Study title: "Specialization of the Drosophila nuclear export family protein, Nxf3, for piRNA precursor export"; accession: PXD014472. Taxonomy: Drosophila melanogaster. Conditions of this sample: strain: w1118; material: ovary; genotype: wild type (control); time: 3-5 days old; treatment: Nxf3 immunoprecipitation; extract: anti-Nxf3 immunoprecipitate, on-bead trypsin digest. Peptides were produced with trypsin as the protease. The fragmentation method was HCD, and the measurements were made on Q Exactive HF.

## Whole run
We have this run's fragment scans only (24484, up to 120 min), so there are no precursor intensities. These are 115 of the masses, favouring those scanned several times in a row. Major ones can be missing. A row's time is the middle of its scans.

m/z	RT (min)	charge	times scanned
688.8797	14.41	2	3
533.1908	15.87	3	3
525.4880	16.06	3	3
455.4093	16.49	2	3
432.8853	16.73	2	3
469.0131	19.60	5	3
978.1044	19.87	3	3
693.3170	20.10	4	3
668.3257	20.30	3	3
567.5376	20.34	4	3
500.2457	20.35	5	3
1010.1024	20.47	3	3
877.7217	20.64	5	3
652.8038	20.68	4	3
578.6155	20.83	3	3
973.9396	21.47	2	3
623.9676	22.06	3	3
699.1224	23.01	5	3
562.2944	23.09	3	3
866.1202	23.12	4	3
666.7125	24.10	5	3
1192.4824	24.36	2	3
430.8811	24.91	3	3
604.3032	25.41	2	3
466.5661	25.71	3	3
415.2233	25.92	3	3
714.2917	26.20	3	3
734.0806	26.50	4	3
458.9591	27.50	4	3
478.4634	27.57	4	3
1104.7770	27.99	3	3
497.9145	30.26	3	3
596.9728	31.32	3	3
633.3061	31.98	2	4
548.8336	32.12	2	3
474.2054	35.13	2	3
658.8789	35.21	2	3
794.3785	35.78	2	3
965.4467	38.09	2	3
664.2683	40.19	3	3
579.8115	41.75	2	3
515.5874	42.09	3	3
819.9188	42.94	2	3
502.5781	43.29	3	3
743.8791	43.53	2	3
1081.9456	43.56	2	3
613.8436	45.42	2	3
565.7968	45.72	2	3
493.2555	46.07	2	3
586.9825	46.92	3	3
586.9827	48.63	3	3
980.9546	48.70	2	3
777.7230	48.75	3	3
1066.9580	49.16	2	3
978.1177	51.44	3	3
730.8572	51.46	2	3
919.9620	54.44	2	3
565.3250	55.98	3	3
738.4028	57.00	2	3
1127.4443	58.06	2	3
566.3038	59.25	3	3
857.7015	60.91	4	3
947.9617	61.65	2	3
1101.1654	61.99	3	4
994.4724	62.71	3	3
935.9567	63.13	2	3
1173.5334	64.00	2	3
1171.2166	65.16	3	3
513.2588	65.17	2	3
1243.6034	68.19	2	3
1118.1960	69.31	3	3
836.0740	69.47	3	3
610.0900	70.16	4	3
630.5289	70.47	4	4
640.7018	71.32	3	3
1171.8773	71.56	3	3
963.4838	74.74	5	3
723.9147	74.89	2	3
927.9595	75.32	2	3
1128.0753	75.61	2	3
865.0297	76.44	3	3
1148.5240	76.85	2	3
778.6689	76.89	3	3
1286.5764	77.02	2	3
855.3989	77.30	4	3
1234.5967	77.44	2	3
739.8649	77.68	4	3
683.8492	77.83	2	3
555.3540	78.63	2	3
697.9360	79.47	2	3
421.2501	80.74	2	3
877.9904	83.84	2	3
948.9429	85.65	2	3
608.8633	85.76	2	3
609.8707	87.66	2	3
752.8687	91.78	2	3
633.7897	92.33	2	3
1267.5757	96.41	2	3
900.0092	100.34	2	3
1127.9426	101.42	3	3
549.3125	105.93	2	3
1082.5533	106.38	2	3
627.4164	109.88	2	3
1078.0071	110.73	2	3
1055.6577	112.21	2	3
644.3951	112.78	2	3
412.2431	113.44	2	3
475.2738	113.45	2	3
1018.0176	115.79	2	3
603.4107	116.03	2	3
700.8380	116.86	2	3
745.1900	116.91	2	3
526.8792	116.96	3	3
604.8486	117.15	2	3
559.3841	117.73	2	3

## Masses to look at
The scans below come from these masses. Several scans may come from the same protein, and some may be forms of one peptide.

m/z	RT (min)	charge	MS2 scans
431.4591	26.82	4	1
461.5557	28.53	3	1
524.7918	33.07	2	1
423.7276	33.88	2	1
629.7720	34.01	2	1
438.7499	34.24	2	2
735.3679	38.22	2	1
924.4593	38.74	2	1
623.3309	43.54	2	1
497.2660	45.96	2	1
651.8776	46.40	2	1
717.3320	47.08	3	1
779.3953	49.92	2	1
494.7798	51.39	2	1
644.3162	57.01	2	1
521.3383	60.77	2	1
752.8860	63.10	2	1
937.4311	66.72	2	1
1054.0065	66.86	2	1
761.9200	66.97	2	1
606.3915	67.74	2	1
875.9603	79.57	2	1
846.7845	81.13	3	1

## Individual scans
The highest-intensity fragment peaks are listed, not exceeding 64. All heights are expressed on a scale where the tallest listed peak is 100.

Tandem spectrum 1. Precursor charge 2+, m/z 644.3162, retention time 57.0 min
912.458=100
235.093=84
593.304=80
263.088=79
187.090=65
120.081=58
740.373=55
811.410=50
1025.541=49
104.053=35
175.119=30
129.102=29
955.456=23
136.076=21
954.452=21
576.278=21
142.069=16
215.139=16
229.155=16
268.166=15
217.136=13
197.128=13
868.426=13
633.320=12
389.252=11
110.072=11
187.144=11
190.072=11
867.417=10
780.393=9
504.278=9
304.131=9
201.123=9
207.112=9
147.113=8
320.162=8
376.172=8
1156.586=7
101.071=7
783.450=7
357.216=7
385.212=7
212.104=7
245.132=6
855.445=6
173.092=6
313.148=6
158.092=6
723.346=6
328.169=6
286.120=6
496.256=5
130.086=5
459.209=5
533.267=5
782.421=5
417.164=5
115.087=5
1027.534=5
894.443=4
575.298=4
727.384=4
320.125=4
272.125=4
Potential peptides:
  MMITAFPSSFR (confident)
What each peak is: M immonium 104.053, F immonium 120.081, y1-NH3 158.092, internal-TA 173.092, y1 175.119, internal-IT-CO 187.144, internal-IT-H2O 197.128, internal-IT 215.139, internal-MI-CO 217.136, a2 235.093, internal-MI 245.132, b2 263.088, internal-PSS 272.125, internal-TAF 320.162, b3 376.172, b4-H2O 459.209, y4 496.256, y5-H2O 575.298, y5-NH3 576.278, y5 593.304, y6-NH3 723.346, y6 740.373, y7 811.410, y8-H2O 894.443, y8 912.458, y9 1025.541, y10 1156.586

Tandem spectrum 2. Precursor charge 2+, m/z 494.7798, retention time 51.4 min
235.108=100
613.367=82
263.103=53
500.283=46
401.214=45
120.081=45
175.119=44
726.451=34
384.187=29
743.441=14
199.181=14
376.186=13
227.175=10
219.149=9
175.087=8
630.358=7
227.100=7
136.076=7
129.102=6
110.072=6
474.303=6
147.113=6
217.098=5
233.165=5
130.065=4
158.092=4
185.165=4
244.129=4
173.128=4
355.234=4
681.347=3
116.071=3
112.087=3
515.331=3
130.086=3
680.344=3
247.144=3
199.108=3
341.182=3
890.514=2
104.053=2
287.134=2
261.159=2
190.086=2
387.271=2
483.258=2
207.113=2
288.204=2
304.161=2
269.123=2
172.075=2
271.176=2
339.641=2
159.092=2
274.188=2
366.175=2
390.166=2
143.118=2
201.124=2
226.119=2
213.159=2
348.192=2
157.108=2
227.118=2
Potential peptides:
  DFILVPER (confident)
What each peak is: R-NH3 immonium 112.087, F immonium 120.081, y1-H2O 157.108, y1-NH3 158.092, y1 175.119, internal-LV-CO 185.165, internal-PE-CO 199.108, internal-IL-CO 199.181, internal-LV 213.159, internal-PE 227.100, internal-IL 227.175, internal-FI-CO 233.165, a2 235.108, internal-FI 261.159, b2 263.103, y2-NH3 287.134, y2 304.161, a3 348.192, b3 376.186, y3-NH3 384.187, y3 401.214, y4-NH3 483.258, y4 500.283, y5 613.367, y6 726.451

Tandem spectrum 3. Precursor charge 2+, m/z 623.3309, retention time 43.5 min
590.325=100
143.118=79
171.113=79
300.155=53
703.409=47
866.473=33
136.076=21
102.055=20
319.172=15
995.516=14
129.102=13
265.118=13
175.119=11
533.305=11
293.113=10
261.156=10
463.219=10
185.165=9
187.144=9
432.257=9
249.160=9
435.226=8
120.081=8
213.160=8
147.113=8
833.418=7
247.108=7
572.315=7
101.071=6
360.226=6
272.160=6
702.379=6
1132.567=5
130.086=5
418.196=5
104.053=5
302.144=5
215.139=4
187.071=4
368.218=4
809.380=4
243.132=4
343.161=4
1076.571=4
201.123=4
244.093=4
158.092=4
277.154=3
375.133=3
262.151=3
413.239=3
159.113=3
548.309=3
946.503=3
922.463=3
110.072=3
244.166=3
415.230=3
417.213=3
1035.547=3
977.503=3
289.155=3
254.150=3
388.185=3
Potential peptides:
  IGELMNEVVNK (confident)
What each peak is: E immonium 102.055, M immonium 104.053, y1-H2O 129.102, y1-NH3 130.086, a2 143.118, y1 147.113, b2 171.113, y2 261.156, a3 272.160, b3 300.155, internal-NEV 343.161, y3 360.226, internal-MNE 375.133, b4 413.239, y7(2+) 417.213, y6 702.379, y7 833.418, y8 946.503, y10 1132.567

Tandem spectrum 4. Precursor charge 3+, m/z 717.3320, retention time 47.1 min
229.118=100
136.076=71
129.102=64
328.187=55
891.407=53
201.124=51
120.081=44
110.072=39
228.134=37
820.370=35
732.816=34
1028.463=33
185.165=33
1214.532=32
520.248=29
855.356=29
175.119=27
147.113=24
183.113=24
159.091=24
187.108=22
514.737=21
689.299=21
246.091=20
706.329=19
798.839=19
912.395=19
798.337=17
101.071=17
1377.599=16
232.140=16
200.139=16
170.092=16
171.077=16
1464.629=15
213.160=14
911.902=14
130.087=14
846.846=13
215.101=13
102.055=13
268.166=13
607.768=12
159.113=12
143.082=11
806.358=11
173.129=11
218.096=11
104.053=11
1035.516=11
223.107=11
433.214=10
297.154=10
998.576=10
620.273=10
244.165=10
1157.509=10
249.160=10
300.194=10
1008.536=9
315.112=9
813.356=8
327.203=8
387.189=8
Potential peptides:
  IDVINMSYGEHANWSNSGR (confident)
What each peak is: E immonium 102.055, M immonium 104.053, H immonium 110.072, Y immonium 136.076, W immonium 159.091, y1 175.119, internal-VI-CO 185.165, internal-DV-CO 187.108, internal-IN-CO 200.139, a2 201.124, internal-VI 213.160, internal-DV 215.101, internal-NM-CO 218.096, internal-IN 228.134, b2 229.118, y2 232.140, internal-NM 246.091, a3 300.194, internal-VIN 327.203, b3 328.187, y4 433.214, y9(2+) 514.737, y5 520.248, y11(2+) 607.768, y12(2+) 689.299, y6 706.329, y13(2+) 732.816, y14(2+) 798.337, y14(2+)+i 798.839, y7 820.370, y15-NH3(2+) 846.846, y15(2+) 855.356, y8 891.407, y16(2+) 911.902, y16(2+)+i 912.395, y9 1028.463, y10 1157.509, y11 1214.532, y12 1377.599, y13 1464.629

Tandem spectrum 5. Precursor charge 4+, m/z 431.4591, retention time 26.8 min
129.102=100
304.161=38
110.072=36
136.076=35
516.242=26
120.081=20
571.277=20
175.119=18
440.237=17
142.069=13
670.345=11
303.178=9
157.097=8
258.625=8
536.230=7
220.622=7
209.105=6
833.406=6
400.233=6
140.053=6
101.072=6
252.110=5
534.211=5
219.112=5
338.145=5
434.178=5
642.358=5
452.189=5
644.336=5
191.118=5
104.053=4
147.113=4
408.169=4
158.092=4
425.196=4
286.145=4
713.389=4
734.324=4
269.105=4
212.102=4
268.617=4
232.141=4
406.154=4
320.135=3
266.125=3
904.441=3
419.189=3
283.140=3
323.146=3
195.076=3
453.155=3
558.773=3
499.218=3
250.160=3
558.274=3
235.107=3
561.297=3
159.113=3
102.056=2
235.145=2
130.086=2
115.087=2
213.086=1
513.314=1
Potential peptides:
  GVEAHNPNAYVMHAGR (confident)
What each peak is: E immonium 102.056, M immonium 104.053, H immonium 110.072, a2 129.102, Y immonium 136.076, b2 157.097, y1-NH3 158.092, y1 175.119, internal-AH 209.105, internal-NP 212.102, y4(2+) 220.622, y2 232.141, internal-AY 235.107, internal-HN 252.110, internal-HAG 266.125, internal-MH 269.105, internal-PNA 283.140, y3 303.178, internal-EAH-H2O 320.135, internal-AHN 323.146, internal-EAH 338.145, y4 440.237, internal-EAHN 452.189, y10(2+) 558.274, y10(2+)+i 558.773, y5 571.277, y6 670.345, y7 833.406, y8 904.441

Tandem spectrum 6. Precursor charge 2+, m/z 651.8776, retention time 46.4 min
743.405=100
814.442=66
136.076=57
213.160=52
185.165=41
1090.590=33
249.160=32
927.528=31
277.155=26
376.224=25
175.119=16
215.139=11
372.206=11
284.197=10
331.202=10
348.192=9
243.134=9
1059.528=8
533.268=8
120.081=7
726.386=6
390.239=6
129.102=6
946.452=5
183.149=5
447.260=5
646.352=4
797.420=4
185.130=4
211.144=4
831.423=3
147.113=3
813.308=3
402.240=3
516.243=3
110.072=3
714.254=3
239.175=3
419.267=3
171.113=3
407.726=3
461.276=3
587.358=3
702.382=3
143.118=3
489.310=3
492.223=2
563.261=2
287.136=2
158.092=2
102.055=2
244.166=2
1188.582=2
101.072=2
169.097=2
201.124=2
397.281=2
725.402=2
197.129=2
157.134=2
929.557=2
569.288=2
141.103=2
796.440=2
Potential peptides:
  VLYIAPITQER (confident)
What each peak is: Q immonium 101.072, E immonium 102.055, Y immonium 136.076, internal-AP-CO 141.103, internal-IA-CO 157.134, y1-NH3 158.092, internal-AP 169.097, y1 175.119, internal-PI-CO 183.149, internal-IA 185.130, a2 185.165, internal-IT-H2O 197.129, internal-PI 211.144, b2 213.160, internal-IT 215.139, internal-LY-CO 249.160, internal-LY 277.155, y2-NH3 287.136, internal-YIA 348.192, y6(2+) 372.206, b3 376.224, internal-LYI 390.239, y7(2+) 407.726, internal-LYIA 461.276, b4 489.310, y4-NH3 516.243, y4 533.268, y5 646.352, y6-H2O 725.402, y6 743.405, y7-H2O 796.440, y7-NH3 797.420, y7 814.442, y8 927.528, y9 1090.590

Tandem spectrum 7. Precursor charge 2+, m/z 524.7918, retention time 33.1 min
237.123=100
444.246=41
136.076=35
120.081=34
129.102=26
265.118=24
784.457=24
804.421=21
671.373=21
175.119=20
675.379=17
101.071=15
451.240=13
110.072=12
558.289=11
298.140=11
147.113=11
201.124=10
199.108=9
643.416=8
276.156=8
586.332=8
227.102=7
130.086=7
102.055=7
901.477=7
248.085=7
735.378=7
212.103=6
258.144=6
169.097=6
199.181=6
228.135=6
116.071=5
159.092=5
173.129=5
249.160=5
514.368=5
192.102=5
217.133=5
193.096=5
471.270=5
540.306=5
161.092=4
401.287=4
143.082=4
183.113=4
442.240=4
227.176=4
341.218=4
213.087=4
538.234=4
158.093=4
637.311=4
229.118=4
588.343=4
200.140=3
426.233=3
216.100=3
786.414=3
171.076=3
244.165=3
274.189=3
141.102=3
Potential peptides:
  TYILNPAEK (confident)
What each peak is: E immonium 102.055, y1-H2O 129.102, y1-NH3 130.086, Y immonium 136.076, internal-PA-CO 141.102, y1 147.113, internal-PA 169.097, internal-IL-CO 199.181, internal-LN-CO 200.140, internal-NP 212.103, internal-IL 227.176, internal-LN 228.135, a2 237.123, y2-H2O 258.144, b2 265.118, y2 276.156, internal-PAE 298.140, internal-ILN 341.218, y4-H2O 426.233, y4 444.246, y5 558.289, y6 671.373, y7 784.457

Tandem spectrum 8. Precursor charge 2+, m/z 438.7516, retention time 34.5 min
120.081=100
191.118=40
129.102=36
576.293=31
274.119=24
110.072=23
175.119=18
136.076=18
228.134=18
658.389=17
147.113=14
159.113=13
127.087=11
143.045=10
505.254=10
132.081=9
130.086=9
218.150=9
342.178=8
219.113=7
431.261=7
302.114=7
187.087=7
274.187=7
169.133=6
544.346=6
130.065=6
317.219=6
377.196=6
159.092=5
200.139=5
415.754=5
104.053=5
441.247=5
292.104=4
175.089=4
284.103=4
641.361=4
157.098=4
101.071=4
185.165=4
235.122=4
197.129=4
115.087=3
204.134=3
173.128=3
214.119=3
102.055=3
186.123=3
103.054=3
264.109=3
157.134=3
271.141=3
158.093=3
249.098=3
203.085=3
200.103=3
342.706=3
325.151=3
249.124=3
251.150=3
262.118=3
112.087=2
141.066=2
Potential peptides:
  AFNLNVAK (confident)
What each peak is: F immonium 120.081, y1-H2O 129.102, y1-NH3 130.086, y1 147.113, a2 191.118, y2-H2O 200.139, y2 218.150, b2 219.113, y3 317.219, internal-NLN 342.178, y4 431.261, internal-NLNV 441.247, y5 544.346, y6-NH3 641.361, y6 658.389

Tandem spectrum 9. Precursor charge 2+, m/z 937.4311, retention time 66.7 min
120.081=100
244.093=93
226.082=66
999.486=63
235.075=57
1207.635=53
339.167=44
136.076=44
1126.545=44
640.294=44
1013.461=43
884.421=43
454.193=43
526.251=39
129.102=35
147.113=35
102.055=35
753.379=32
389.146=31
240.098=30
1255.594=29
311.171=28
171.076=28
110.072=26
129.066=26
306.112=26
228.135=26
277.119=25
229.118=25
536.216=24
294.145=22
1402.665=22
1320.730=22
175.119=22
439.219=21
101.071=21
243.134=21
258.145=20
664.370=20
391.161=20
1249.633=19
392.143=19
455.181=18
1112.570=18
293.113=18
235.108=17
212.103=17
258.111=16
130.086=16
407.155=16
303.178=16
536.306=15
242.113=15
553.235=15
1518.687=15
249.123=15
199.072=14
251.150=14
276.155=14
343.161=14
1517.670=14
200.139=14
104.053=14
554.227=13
Potential peptides:
  ENLDFELEMLNSYEK (confident)
What each peak is: a1 102.055, M immonium 104.053, F immonium 120.081, y1-H2O 129.102, y1-NH3 130.086, Y immonium 136.076, y1 147.113, internal-NL-CO 200.139, b2-H2O 226.082, internal-NL 228.135, internal-LD 229.118, internal-EL 243.134, b2 244.093, internal-FE-CO 249.123, y2-H2O 258.145, y2 276.155, internal-FE 277.119, internal-YE 293.113, b3-H2O 339.167, internal-NLD 343.161, internal-DFE 392.143, y3 439.219, b4-H2O 454.193, b4-NH3 455.181, y4 526.251, y5 640.294, y6 753.379, y7 884.421, y8 1013.461, y9 1126.545, y10 1255.594, y11 1402.665

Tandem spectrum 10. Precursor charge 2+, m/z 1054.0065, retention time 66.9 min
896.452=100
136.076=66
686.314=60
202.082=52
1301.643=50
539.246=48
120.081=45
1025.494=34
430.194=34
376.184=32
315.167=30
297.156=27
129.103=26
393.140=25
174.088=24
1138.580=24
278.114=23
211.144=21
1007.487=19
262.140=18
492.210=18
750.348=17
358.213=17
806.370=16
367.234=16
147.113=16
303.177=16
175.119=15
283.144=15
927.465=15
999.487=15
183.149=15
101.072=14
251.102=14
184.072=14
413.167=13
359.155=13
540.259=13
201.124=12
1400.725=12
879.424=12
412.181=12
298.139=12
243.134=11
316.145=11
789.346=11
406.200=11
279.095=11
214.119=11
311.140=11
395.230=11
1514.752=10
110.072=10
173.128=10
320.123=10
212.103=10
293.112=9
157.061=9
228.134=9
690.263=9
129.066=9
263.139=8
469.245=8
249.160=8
Potential peptides:
  NSIDYNVYIEPIFYNDK (confident)
What each peak is: F immonium 120.081, y1-H2O 129.103, Y immonium 136.076, y1 147.113, internal-SI-CO 173.128, a2 174.088, internal-PI-CO 183.149, b2-H2O 184.072, internal-SI 201.124, b2 202.082, internal-PI 211.144, internal-NV 214.119, internal-IE 243.134, y2 262.140, internal-VY 263.139, internal-YN 278.114, internal-FY-CO 283.144, b3-H2O 297.156, b3-NH3 298.139, internal-FY 311.140, b3 315.167, internal-PIF 358.213, y3-NH3 359.155, y3 376.184, internal-DYN 393.140, internal-YIE 406.200, b4-H2O 412.181, b4-NH3 413.167, b4 430.194, internal-DYNV 492.210, y4 539.246, y5 686.314, internal-PIFYND 750.348, b7-NH3 789.346, b7 806.370, y7-NH3 879.424, y7 896.452, y8-H2O 1007.487, y8 1025.494, y9 1138.580, y10 1301.643, y12 1514.752

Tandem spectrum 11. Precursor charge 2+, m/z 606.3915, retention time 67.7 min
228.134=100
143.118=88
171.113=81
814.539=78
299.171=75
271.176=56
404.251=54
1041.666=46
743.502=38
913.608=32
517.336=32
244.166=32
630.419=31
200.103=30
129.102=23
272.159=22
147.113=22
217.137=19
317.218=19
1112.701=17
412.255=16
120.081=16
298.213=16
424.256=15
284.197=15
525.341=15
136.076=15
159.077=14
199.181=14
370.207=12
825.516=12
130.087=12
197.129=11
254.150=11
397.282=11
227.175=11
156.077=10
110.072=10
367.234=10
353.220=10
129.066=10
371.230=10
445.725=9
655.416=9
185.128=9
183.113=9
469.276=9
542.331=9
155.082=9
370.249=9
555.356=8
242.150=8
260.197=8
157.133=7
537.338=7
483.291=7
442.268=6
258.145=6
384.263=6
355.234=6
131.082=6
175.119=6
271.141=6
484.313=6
Potential peptides:
  VAGAVALLISGLK (confident)
What each peak is: internal-AG 129.066, y1-H2O 129.102, y1-NH3 130.087, a2 143.118, y1 147.113, internal-AL-CO 157.133, b2 171.113, internal-AL 185.128, internal-LL-CO 199.181, internal-AGA 200.103, internal-LL 227.175, b3 228.134, internal-AVA 242.150, internal-ISG 258.145, y2 260.197, a4 271.176, internal-VAL 284.197, internal-ALL 298.213, b4 299.171, y3 317.218, internal-AVAL 355.234, internal-LISG 371.230, internal-VALL 397.282, y4 404.251, b6 469.276, y10-NH3(2+) 484.313, y5 517.336, y6 630.419, y7 743.502, y8 814.539, y9 913.608, y11 1041.666, y12 1112.701

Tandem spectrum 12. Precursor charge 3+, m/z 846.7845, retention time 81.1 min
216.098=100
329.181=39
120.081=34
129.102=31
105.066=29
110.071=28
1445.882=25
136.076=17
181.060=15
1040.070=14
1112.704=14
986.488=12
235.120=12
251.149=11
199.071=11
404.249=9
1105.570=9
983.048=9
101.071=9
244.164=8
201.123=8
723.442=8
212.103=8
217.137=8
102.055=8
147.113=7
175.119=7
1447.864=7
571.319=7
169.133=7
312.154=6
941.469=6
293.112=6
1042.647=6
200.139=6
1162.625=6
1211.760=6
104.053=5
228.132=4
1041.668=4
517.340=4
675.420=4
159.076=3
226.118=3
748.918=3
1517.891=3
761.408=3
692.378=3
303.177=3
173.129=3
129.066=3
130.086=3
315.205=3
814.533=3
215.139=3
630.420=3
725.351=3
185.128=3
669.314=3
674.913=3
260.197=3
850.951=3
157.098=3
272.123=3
Potential peptides:
  SQLMN(deam)GTSMAAPHVAGAVALLISGLK (tentative)
What each peak is: Q immonium 101.071, M immonium 104.053, H immonium 110.071, internal-AG 129.066, y1-H2O 129.102, y1-NH3 130.086, y1 147.113, internal-GT 159.076, internal-IS-CO 173.129, internal-AL 185.128, b2-NH3 199.071, internal-IS 201.123, b2 216.098, internal-VAG 228.132, internal-PH 235.120, y2 260.197, b3-NH3 312.154, b3 329.181, y4 404.249, y5 517.340, y6 630.420, y14(2+) 674.913, y14(2+)+i 675.420, y15(2+) 723.442, y8 814.533, y22(2+) 1040.070, y11 1041.668, y23(2+) 1105.570, y12 1112.704, y13 1211.760, y15 1445.882

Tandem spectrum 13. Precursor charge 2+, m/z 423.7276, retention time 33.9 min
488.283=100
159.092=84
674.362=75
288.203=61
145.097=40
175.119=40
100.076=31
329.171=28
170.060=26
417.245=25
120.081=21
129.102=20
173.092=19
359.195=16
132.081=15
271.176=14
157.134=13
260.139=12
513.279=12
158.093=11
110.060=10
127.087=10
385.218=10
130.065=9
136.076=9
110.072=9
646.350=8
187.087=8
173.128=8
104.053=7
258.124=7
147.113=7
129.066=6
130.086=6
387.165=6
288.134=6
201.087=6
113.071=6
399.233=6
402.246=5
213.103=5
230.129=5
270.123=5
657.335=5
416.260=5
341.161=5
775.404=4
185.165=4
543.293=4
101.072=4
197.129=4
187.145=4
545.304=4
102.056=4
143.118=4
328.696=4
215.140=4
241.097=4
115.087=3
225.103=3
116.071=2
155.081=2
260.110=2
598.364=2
Potential peptides:
  ATWAELR (confident)
What each peak is: E immonium 102.056, a2 145.097, b2-H2O 155.081, y1-NH3 158.093, W immonium 159.092, b2 173.092, y1 175.119, internal-AE 201.087, internal-WA-CO 230.129, internal-WA 258.124, internal-TW-CO 260.139, internal-TW-H2O 270.123, y2-NH3 271.176, internal-TW 288.134, y2 288.203, y5-NH3(2+) 329.171, b3-H2O 341.161, internal-WAE 387.165, y3-H2O 399.233, y3 417.245, y4 488.283, y5-NH3 657.335, y5 674.362, y6 775.404

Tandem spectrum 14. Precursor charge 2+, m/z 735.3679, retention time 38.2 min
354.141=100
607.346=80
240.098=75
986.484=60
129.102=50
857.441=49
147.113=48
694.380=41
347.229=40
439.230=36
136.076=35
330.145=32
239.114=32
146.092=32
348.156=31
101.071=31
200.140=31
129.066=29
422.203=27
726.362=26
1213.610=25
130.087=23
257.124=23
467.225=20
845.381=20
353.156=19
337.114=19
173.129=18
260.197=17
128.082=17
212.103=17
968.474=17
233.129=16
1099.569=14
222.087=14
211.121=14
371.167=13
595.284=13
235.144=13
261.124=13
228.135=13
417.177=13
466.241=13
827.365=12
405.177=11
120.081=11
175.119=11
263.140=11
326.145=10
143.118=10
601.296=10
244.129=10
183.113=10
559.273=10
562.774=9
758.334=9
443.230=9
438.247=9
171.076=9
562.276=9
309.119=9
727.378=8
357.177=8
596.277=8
Potential peptides:
  QQNIEYSPYSIK (confident)
What each peak is: a1 101.071, y1-H2O 129.102, y1-NH3 130.087, Y immonium 136.076, y1 147.113, internal-NI-CO 200.140, internal-NI 228.135, internal-PY-CO 233.129, b2-H2O 239.114, b2-NH3 240.098, b2 257.124, y2 260.197, internal-PY 261.124, internal-YSP-H2O 330.145, y3 347.229, internal-YSP 348.156, b3-H2O 353.156, b3-NH3 354.141, internal-NIE 357.177, b3 371.167, b4-H2O 466.241, b4-NH3 467.225, b5-H2O 595.284, y5 607.346, y6 694.380, p-H2O(2+) 726.362, b7-H2O 845.381, y7 857.441, y8-H2O 968.474, y8 986.484, y9 1099.569, y10 1213.610

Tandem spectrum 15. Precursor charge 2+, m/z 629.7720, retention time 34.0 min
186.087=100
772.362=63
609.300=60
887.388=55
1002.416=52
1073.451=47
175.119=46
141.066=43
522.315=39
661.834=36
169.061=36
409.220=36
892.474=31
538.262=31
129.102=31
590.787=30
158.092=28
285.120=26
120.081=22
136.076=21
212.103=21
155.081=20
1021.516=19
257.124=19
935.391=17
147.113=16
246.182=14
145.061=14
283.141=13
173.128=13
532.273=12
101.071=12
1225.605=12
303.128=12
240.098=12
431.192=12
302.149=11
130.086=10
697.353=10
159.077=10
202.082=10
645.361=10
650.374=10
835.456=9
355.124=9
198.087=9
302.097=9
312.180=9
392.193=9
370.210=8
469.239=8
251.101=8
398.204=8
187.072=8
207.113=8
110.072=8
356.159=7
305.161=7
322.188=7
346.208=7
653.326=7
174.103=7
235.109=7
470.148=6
Potential peptides:
  ANADDYAESFR (confident)
What each peak is: F immonium 120.081, Y immonium 136.076, a2 158.092, internal-AD-CO 159.077, b2-NH3 169.061, y1 175.119, b2 186.087, internal-AD 187.072, internal-YA-CO 207.113, internal-YA 235.109, b3-NH3 240.098, b3 257.124, internal-ADD 302.097, y2-NH3 305.161, y2 322.188, b4-NH3 355.124, y3-NH3 392.193, y3 409.220, b5-NH3 470.148, y4 538.262, y5 609.300, y6 772.362, y7 887.388, y8 1002.416, y9 1073.451

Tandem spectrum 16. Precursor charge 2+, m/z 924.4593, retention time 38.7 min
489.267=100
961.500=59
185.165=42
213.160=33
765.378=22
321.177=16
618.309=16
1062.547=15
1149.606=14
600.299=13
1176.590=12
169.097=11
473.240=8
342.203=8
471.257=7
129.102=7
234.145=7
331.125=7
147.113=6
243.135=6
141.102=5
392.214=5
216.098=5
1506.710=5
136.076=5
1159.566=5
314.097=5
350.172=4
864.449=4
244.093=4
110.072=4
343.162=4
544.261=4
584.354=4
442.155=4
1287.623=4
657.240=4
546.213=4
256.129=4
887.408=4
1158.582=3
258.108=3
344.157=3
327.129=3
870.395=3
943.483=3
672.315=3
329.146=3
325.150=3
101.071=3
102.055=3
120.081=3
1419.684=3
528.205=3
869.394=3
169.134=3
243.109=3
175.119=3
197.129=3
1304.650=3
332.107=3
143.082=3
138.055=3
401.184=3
Potential peptides:
  VLESDQNTPVFEPASSK (confident)
What each peak is: Q immonium 101.071, E immonium 102.055, F immonium 120.081, y1-H2O 129.102, internal-PA-CO 141.102, y1 147.113, internal-PA 169.097, internal-PV-CO 169.134, a2 185.165, internal-PV 197.129, b2 213.160, internal-NT 216.098, y2 234.145, internal-QN 243.109, internal-LE 243.135, internal-DQ 244.093, internal-PAS 256.129, internal-ESD-H2O 314.097, y3 321.177, internal-SDQ 331.125, internal-ESD 332.107, b3 342.203, internal-PASS 343.162, internal-QNT 344.157, y4 392.214, y5-H2O 471.257, internal-PVFE 473.240, y5 489.267, b5 544.261, y6-H2O 600.299, y6 618.309, b6 672.315, y7 765.378, y8 864.449, b8-H2O 869.394, b8-H2O+i 870.395, b8 887.408, y9-H2O 943.483, y9 961.500, y10 1062.547, y11-H2O 1158.582, y11-NH3 1159.566, y11 1176.590, y12-NH3 1287.623, y12 1304.650, y13 1419.684, y14 1506.710

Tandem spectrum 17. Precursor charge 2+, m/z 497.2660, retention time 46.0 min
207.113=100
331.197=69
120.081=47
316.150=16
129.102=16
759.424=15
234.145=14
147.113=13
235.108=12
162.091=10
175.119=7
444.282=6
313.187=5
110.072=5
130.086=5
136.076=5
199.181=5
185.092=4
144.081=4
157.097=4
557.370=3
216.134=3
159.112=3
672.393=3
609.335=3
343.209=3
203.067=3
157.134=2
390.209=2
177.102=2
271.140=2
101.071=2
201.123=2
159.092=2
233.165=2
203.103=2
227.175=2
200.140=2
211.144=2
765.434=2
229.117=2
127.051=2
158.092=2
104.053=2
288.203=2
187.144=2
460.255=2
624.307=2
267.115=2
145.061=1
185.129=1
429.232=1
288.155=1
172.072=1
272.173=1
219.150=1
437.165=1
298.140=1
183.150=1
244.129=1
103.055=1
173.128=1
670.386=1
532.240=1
Potential peptides:
  SFSDLLPSK (confident)
What each peak is: F immonium 120.081, y1-H2O 129.102, y1-NH3 130.086, y1 147.113, internal-PS-CO 157.097, internal-LP-CO 183.150, internal-PS 185.092, internal-LL-CO 199.181, internal-DL-CO 201.123, internal-SD 203.067, a2 207.113, internal-LP 211.144, y2-H2O 216.134, internal-LL 227.175, internal-DL 229.117, y2 234.145, b2 235.108, internal-SDL-H2O 298.140, y3-H2O 313.187, internal-SDL 316.150, y3 331.197, internal-SDLL 429.232, b4 437.165, y4 444.282, b5-H2O 532.240, y5 557.370, y6 672.393, y7 759.424

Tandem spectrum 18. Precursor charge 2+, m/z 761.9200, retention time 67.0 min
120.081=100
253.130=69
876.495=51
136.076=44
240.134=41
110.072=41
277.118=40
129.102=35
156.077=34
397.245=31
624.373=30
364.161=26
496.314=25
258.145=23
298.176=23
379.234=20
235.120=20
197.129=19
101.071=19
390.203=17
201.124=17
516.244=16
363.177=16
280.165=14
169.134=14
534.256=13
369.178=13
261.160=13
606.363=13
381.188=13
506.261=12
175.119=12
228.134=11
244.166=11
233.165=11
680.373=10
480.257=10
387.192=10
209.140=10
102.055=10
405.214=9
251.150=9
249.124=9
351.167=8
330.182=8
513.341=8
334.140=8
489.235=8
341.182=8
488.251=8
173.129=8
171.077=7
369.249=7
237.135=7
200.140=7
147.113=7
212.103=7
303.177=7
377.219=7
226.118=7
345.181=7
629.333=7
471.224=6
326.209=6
Potential peptides:
  GSLFEIPVTVVQPH (confident)
What each peak is: Q immonium 101.071, E immonium 102.055, H immonium 110.072, F immonium 120.081, y1 156.077, internal-PV-CO 169.134, internal-SL-CO 173.129, internal-PV 197.129, internal-VQ-CO 200.140, internal-SL 201.124, internal-QP 226.118, internal-VQ 228.134, internal-LF-CO 233.165, y2-H2O 235.120, b3-H2O 240.134, internal-FE-CO 249.124, y2 253.130, b3 258.145, internal-LF 261.160, internal-FE 277.118, internal-PVT-H2O 280.165, internal-PVT 298.176, y3-H2O 363.177, y3-NH3 364.161, a4 377.219, y3 381.188, internal-LFE 390.203, internal-PVTV 397.245, b4 405.214, y4 480.257, internal-PVTVV 496.314, a5 506.261, b5-H2O 516.244, b5 534.256, internal-PVTVVQ 624.373, b6-H2O 629.333, y6 680.373, y8 876.495

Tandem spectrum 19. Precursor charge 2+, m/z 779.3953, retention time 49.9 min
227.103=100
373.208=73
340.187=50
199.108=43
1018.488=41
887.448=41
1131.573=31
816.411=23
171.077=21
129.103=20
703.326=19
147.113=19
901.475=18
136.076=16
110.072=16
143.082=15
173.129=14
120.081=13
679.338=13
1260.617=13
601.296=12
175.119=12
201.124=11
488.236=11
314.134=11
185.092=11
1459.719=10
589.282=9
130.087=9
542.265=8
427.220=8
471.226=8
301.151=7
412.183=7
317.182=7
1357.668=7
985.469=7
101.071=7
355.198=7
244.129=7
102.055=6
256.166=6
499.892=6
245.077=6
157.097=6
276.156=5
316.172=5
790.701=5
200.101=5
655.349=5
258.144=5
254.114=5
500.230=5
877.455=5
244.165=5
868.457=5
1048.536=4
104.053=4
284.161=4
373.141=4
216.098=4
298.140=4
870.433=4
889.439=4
Potential peptides:
  LSPELMALNTDPEK (confident)
What each peak is: E immonium 102.055, M immonium 104.053, y1-H2O 129.103, y1-NH3 130.087, y1 147.113, internal-SP-CO 157.097, a2 173.129, internal-SP 185.092, internal-PE-CO 199.108, b2 201.124, internal-NT 216.098, internal-PE 227.103, y2-H2O 258.144, y2 276.156, internal-SPE 314.134, internal-LMA 316.172, internal-PEL 340.187, y3-H2O 355.198, y3 373.208, b4 427.220, internal-PELM 471.226, y4 488.236, internal-PELMA 542.265, y5 589.282, internal-PELMAL 655.349, y12(2+) 679.338, y6 703.326, y7 816.411, y8 887.448, y9 1018.488, y10 1131.573, y11 1260.617, y12 1357.668

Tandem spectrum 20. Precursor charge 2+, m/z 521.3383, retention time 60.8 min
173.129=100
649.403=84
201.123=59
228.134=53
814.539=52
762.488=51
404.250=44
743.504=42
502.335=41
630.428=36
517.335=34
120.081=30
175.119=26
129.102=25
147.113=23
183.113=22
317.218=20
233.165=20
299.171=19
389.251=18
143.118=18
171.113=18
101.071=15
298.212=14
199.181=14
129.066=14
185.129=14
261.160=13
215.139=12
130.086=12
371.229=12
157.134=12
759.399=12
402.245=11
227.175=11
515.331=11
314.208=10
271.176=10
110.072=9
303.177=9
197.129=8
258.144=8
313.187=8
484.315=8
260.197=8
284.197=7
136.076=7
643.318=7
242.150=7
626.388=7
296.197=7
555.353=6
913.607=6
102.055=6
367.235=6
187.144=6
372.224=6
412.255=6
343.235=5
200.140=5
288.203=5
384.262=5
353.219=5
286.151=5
Compared with scan 11, the neutral mass is about 170.11 Da lighter. Recurring here: scan 11's y1, y2, y3, y4, y5, y7, y8 and y9. Moved by the same mass: that scan's b4 to 129.066 (b2 here), b6 to 299.171 (b4 here).
Potential peptides:
  GAVALLISGLK (confident)
What each peak is: a2 101.071, b2 129.066, y1-H2O 129.102, y1-NH3 130.086, y1 147.113, a3 200.140, b3 228.134, internal-AVA 242.150, internal-ISG 258.144, y2 260.197, a4 271.176, internal-VAL 284.197, internal-LIS-H2O 296.197, internal-ALL 298.212, b4 299.171, internal-LIS 314.208, y3 317.218, internal-LISG 371.229, a5 384.262, y4 404.250, b5 412.255, y10-NH3(2+) 484.315, y5 517.335, y7 743.504, y8 814.539, y9 913.607

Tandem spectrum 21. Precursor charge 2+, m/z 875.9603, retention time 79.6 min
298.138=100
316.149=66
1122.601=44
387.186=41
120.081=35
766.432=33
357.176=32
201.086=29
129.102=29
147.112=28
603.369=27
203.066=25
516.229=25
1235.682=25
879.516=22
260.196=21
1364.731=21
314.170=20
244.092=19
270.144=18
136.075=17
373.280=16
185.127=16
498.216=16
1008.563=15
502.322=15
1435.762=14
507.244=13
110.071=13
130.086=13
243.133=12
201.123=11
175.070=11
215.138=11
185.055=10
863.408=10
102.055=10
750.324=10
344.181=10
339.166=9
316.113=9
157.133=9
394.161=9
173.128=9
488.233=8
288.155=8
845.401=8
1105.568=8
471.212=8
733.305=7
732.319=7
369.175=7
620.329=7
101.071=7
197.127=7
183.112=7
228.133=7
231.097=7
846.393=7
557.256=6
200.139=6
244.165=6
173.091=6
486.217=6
Potential peptides:
  DSLAEINELYTEIIK (confident)
What each peak is: E immonium 102.055, y1-H2O 129.102, y1-NH3 130.086, Y immonium 136.075, y1 147.112, internal-LA-CO 157.133, internal-AE-CO 173.091, internal-SL-CO 173.128, a2 175.070, internal-SL-H2O 183.112, b2-H2O 185.055, internal-LA 185.127, internal-IN-CO 200.139, internal-AE 201.086, internal-SL 201.123, b2 203.066, internal-EI-CO 215.138, internal-IN 228.133, internal-TE 231.097, internal-EI 243.133, internal-NE 244.092, y2 260.196, a3 288.155, b3-H2O 298.138, internal-LAE 314.170, b3 316.149, internal-EIN-H2O 339.166, internal-TEI 344.181, internal-EIN 357.176, b4-H2O 369.175, y3 373.280, b4 387.186, internal-YTE 394.161, internal-EINE 486.217, a5 488.233, b5-H2O 498.216, y4 502.322, internal-ELYT 507.244, b5 516.229, y5 603.369, y6 766.432, y7 879.516, y8 1008.563, y9-NH3 1105.568, y9 1122.601, y10 1235.682, y11 1364.731, y12 1435.762

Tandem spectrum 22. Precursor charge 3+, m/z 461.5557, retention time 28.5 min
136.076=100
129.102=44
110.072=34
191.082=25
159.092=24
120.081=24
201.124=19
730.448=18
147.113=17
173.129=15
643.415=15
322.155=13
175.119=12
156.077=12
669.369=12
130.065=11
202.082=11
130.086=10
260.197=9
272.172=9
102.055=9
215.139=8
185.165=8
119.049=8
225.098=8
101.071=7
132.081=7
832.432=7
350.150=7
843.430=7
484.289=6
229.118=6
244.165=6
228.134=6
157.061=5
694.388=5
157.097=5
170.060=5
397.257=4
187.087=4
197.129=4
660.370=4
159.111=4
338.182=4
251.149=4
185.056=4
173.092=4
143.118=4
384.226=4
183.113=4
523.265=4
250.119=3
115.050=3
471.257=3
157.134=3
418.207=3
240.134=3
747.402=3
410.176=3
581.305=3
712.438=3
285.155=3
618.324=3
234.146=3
Potential peptides:
  YWSNYGQSHLK (confident)
What each peak is: Q immonium 101.071, H immonium 110.072, y1-H2O 129.102, y1-NH3 130.086, Y immonium 136.076, y1 147.113, W immonium 159.092, y2 260.197, a2 322.155, internal-SHL 338.182, b2 350.150, y3 397.257, internal-GQSH 410.176, y4 484.289, y6 669.369, y7 832.432

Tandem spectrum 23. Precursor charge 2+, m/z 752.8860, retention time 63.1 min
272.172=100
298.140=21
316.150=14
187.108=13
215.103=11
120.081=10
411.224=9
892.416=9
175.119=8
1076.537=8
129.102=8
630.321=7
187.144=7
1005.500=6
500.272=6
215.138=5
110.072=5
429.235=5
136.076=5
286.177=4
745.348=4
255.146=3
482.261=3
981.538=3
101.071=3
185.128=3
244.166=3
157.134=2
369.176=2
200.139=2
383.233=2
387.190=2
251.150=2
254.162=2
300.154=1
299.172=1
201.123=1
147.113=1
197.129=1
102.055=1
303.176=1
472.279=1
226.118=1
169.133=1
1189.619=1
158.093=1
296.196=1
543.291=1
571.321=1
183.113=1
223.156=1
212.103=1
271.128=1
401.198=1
Potential peptides:
  DVTIAIFDSGVDPR (confident)
What each peak is: F immonium 120.081, internal-IA-CO 157.134, y1-NH3 158.093, y1 175.119, internal-VT-H2O 183.113, internal-IA 185.128, a2 187.108, internal-TI-CO 187.144, internal-TI-H2O 197.129, internal-VT 201.123, b2 215.103, internal-TI 215.138, y2-H2O 254.162, y2-NH3 255.146, y2 272.172, internal-TIA 286.177, b3-H2O 298.140, b3 316.150, internal-GVDP 369.176, b4-H2O 411.224, b4 429.235, a5 472.279, b5-H2O 482.261, b5 500.272, y5 543.291, y6 630.321, y7 745.348, y8 892.416, y9 1005.500, y10 1076.537, y11 1189.619

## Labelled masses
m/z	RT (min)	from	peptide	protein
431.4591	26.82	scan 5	GVEAHNPNAYVMHAGR	TppII
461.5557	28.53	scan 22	YWSNYGQSHLK	TppII
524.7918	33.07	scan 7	TYILNPAEK	TppII
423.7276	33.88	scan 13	ATWAELR	TppII
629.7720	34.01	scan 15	ANADDYAESFR	TppII
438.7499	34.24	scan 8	AFNLNVAK	TppII
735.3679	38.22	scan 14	QQNIEYSPYSIK	TppII
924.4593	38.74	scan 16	VLESDQNTPVFEPASSK	TppII
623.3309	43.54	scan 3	IGELMNEVVNK	TppII
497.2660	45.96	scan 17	SFSDLLPSK	TppII
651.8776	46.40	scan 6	VLYIAPITQER	TppII
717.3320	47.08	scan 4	IDVINMSYGEHANWSNSGR	TppII
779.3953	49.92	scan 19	LSPELMALNTDPEK	TppII
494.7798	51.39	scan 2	DFILVPER	TppII
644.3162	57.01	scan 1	MMITAFPSSFR	TppII
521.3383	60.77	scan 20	GAVALLISGLK	TppII
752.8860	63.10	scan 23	DVTIAIFDSGVDPR	TppII
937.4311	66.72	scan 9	ENLDFELEMLNSYEK	TppII
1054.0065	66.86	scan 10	NSIDYNVYIEPIFYNDK	TppII
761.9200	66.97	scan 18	GSLFEIPVTVVQPH	TppII
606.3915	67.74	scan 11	VAGAVALLISGLK	TppII
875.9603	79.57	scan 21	DSLAEINELYTEIIK	TppII
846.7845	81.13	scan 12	SQLMN(deam)GTSMAAPHVAGAVALLISGLK (only a guess)	TppII, if the peptide is right

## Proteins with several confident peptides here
- Scans 1, 2, 3, 4, 5, 6, 7, 8, 9, 10, 11, 13, 14, 15, 16, 17, 18, 19, 20, 21, 22 and 23: 22 peptides of Tripeptidyl-peptidase 2 (TppII, Q9V6K1). These scans cover residues 124-137, 188-201, 209-217, 269-283, 421-450, 555-579, 645-661, 728-758, 773-787, 851-861, 868-883, 940-947, 1062-1072, 1106-1114, 1188-1198, 1350-1364 and 1429-1439 of its 1441 residues. Scan 12 may belong here too.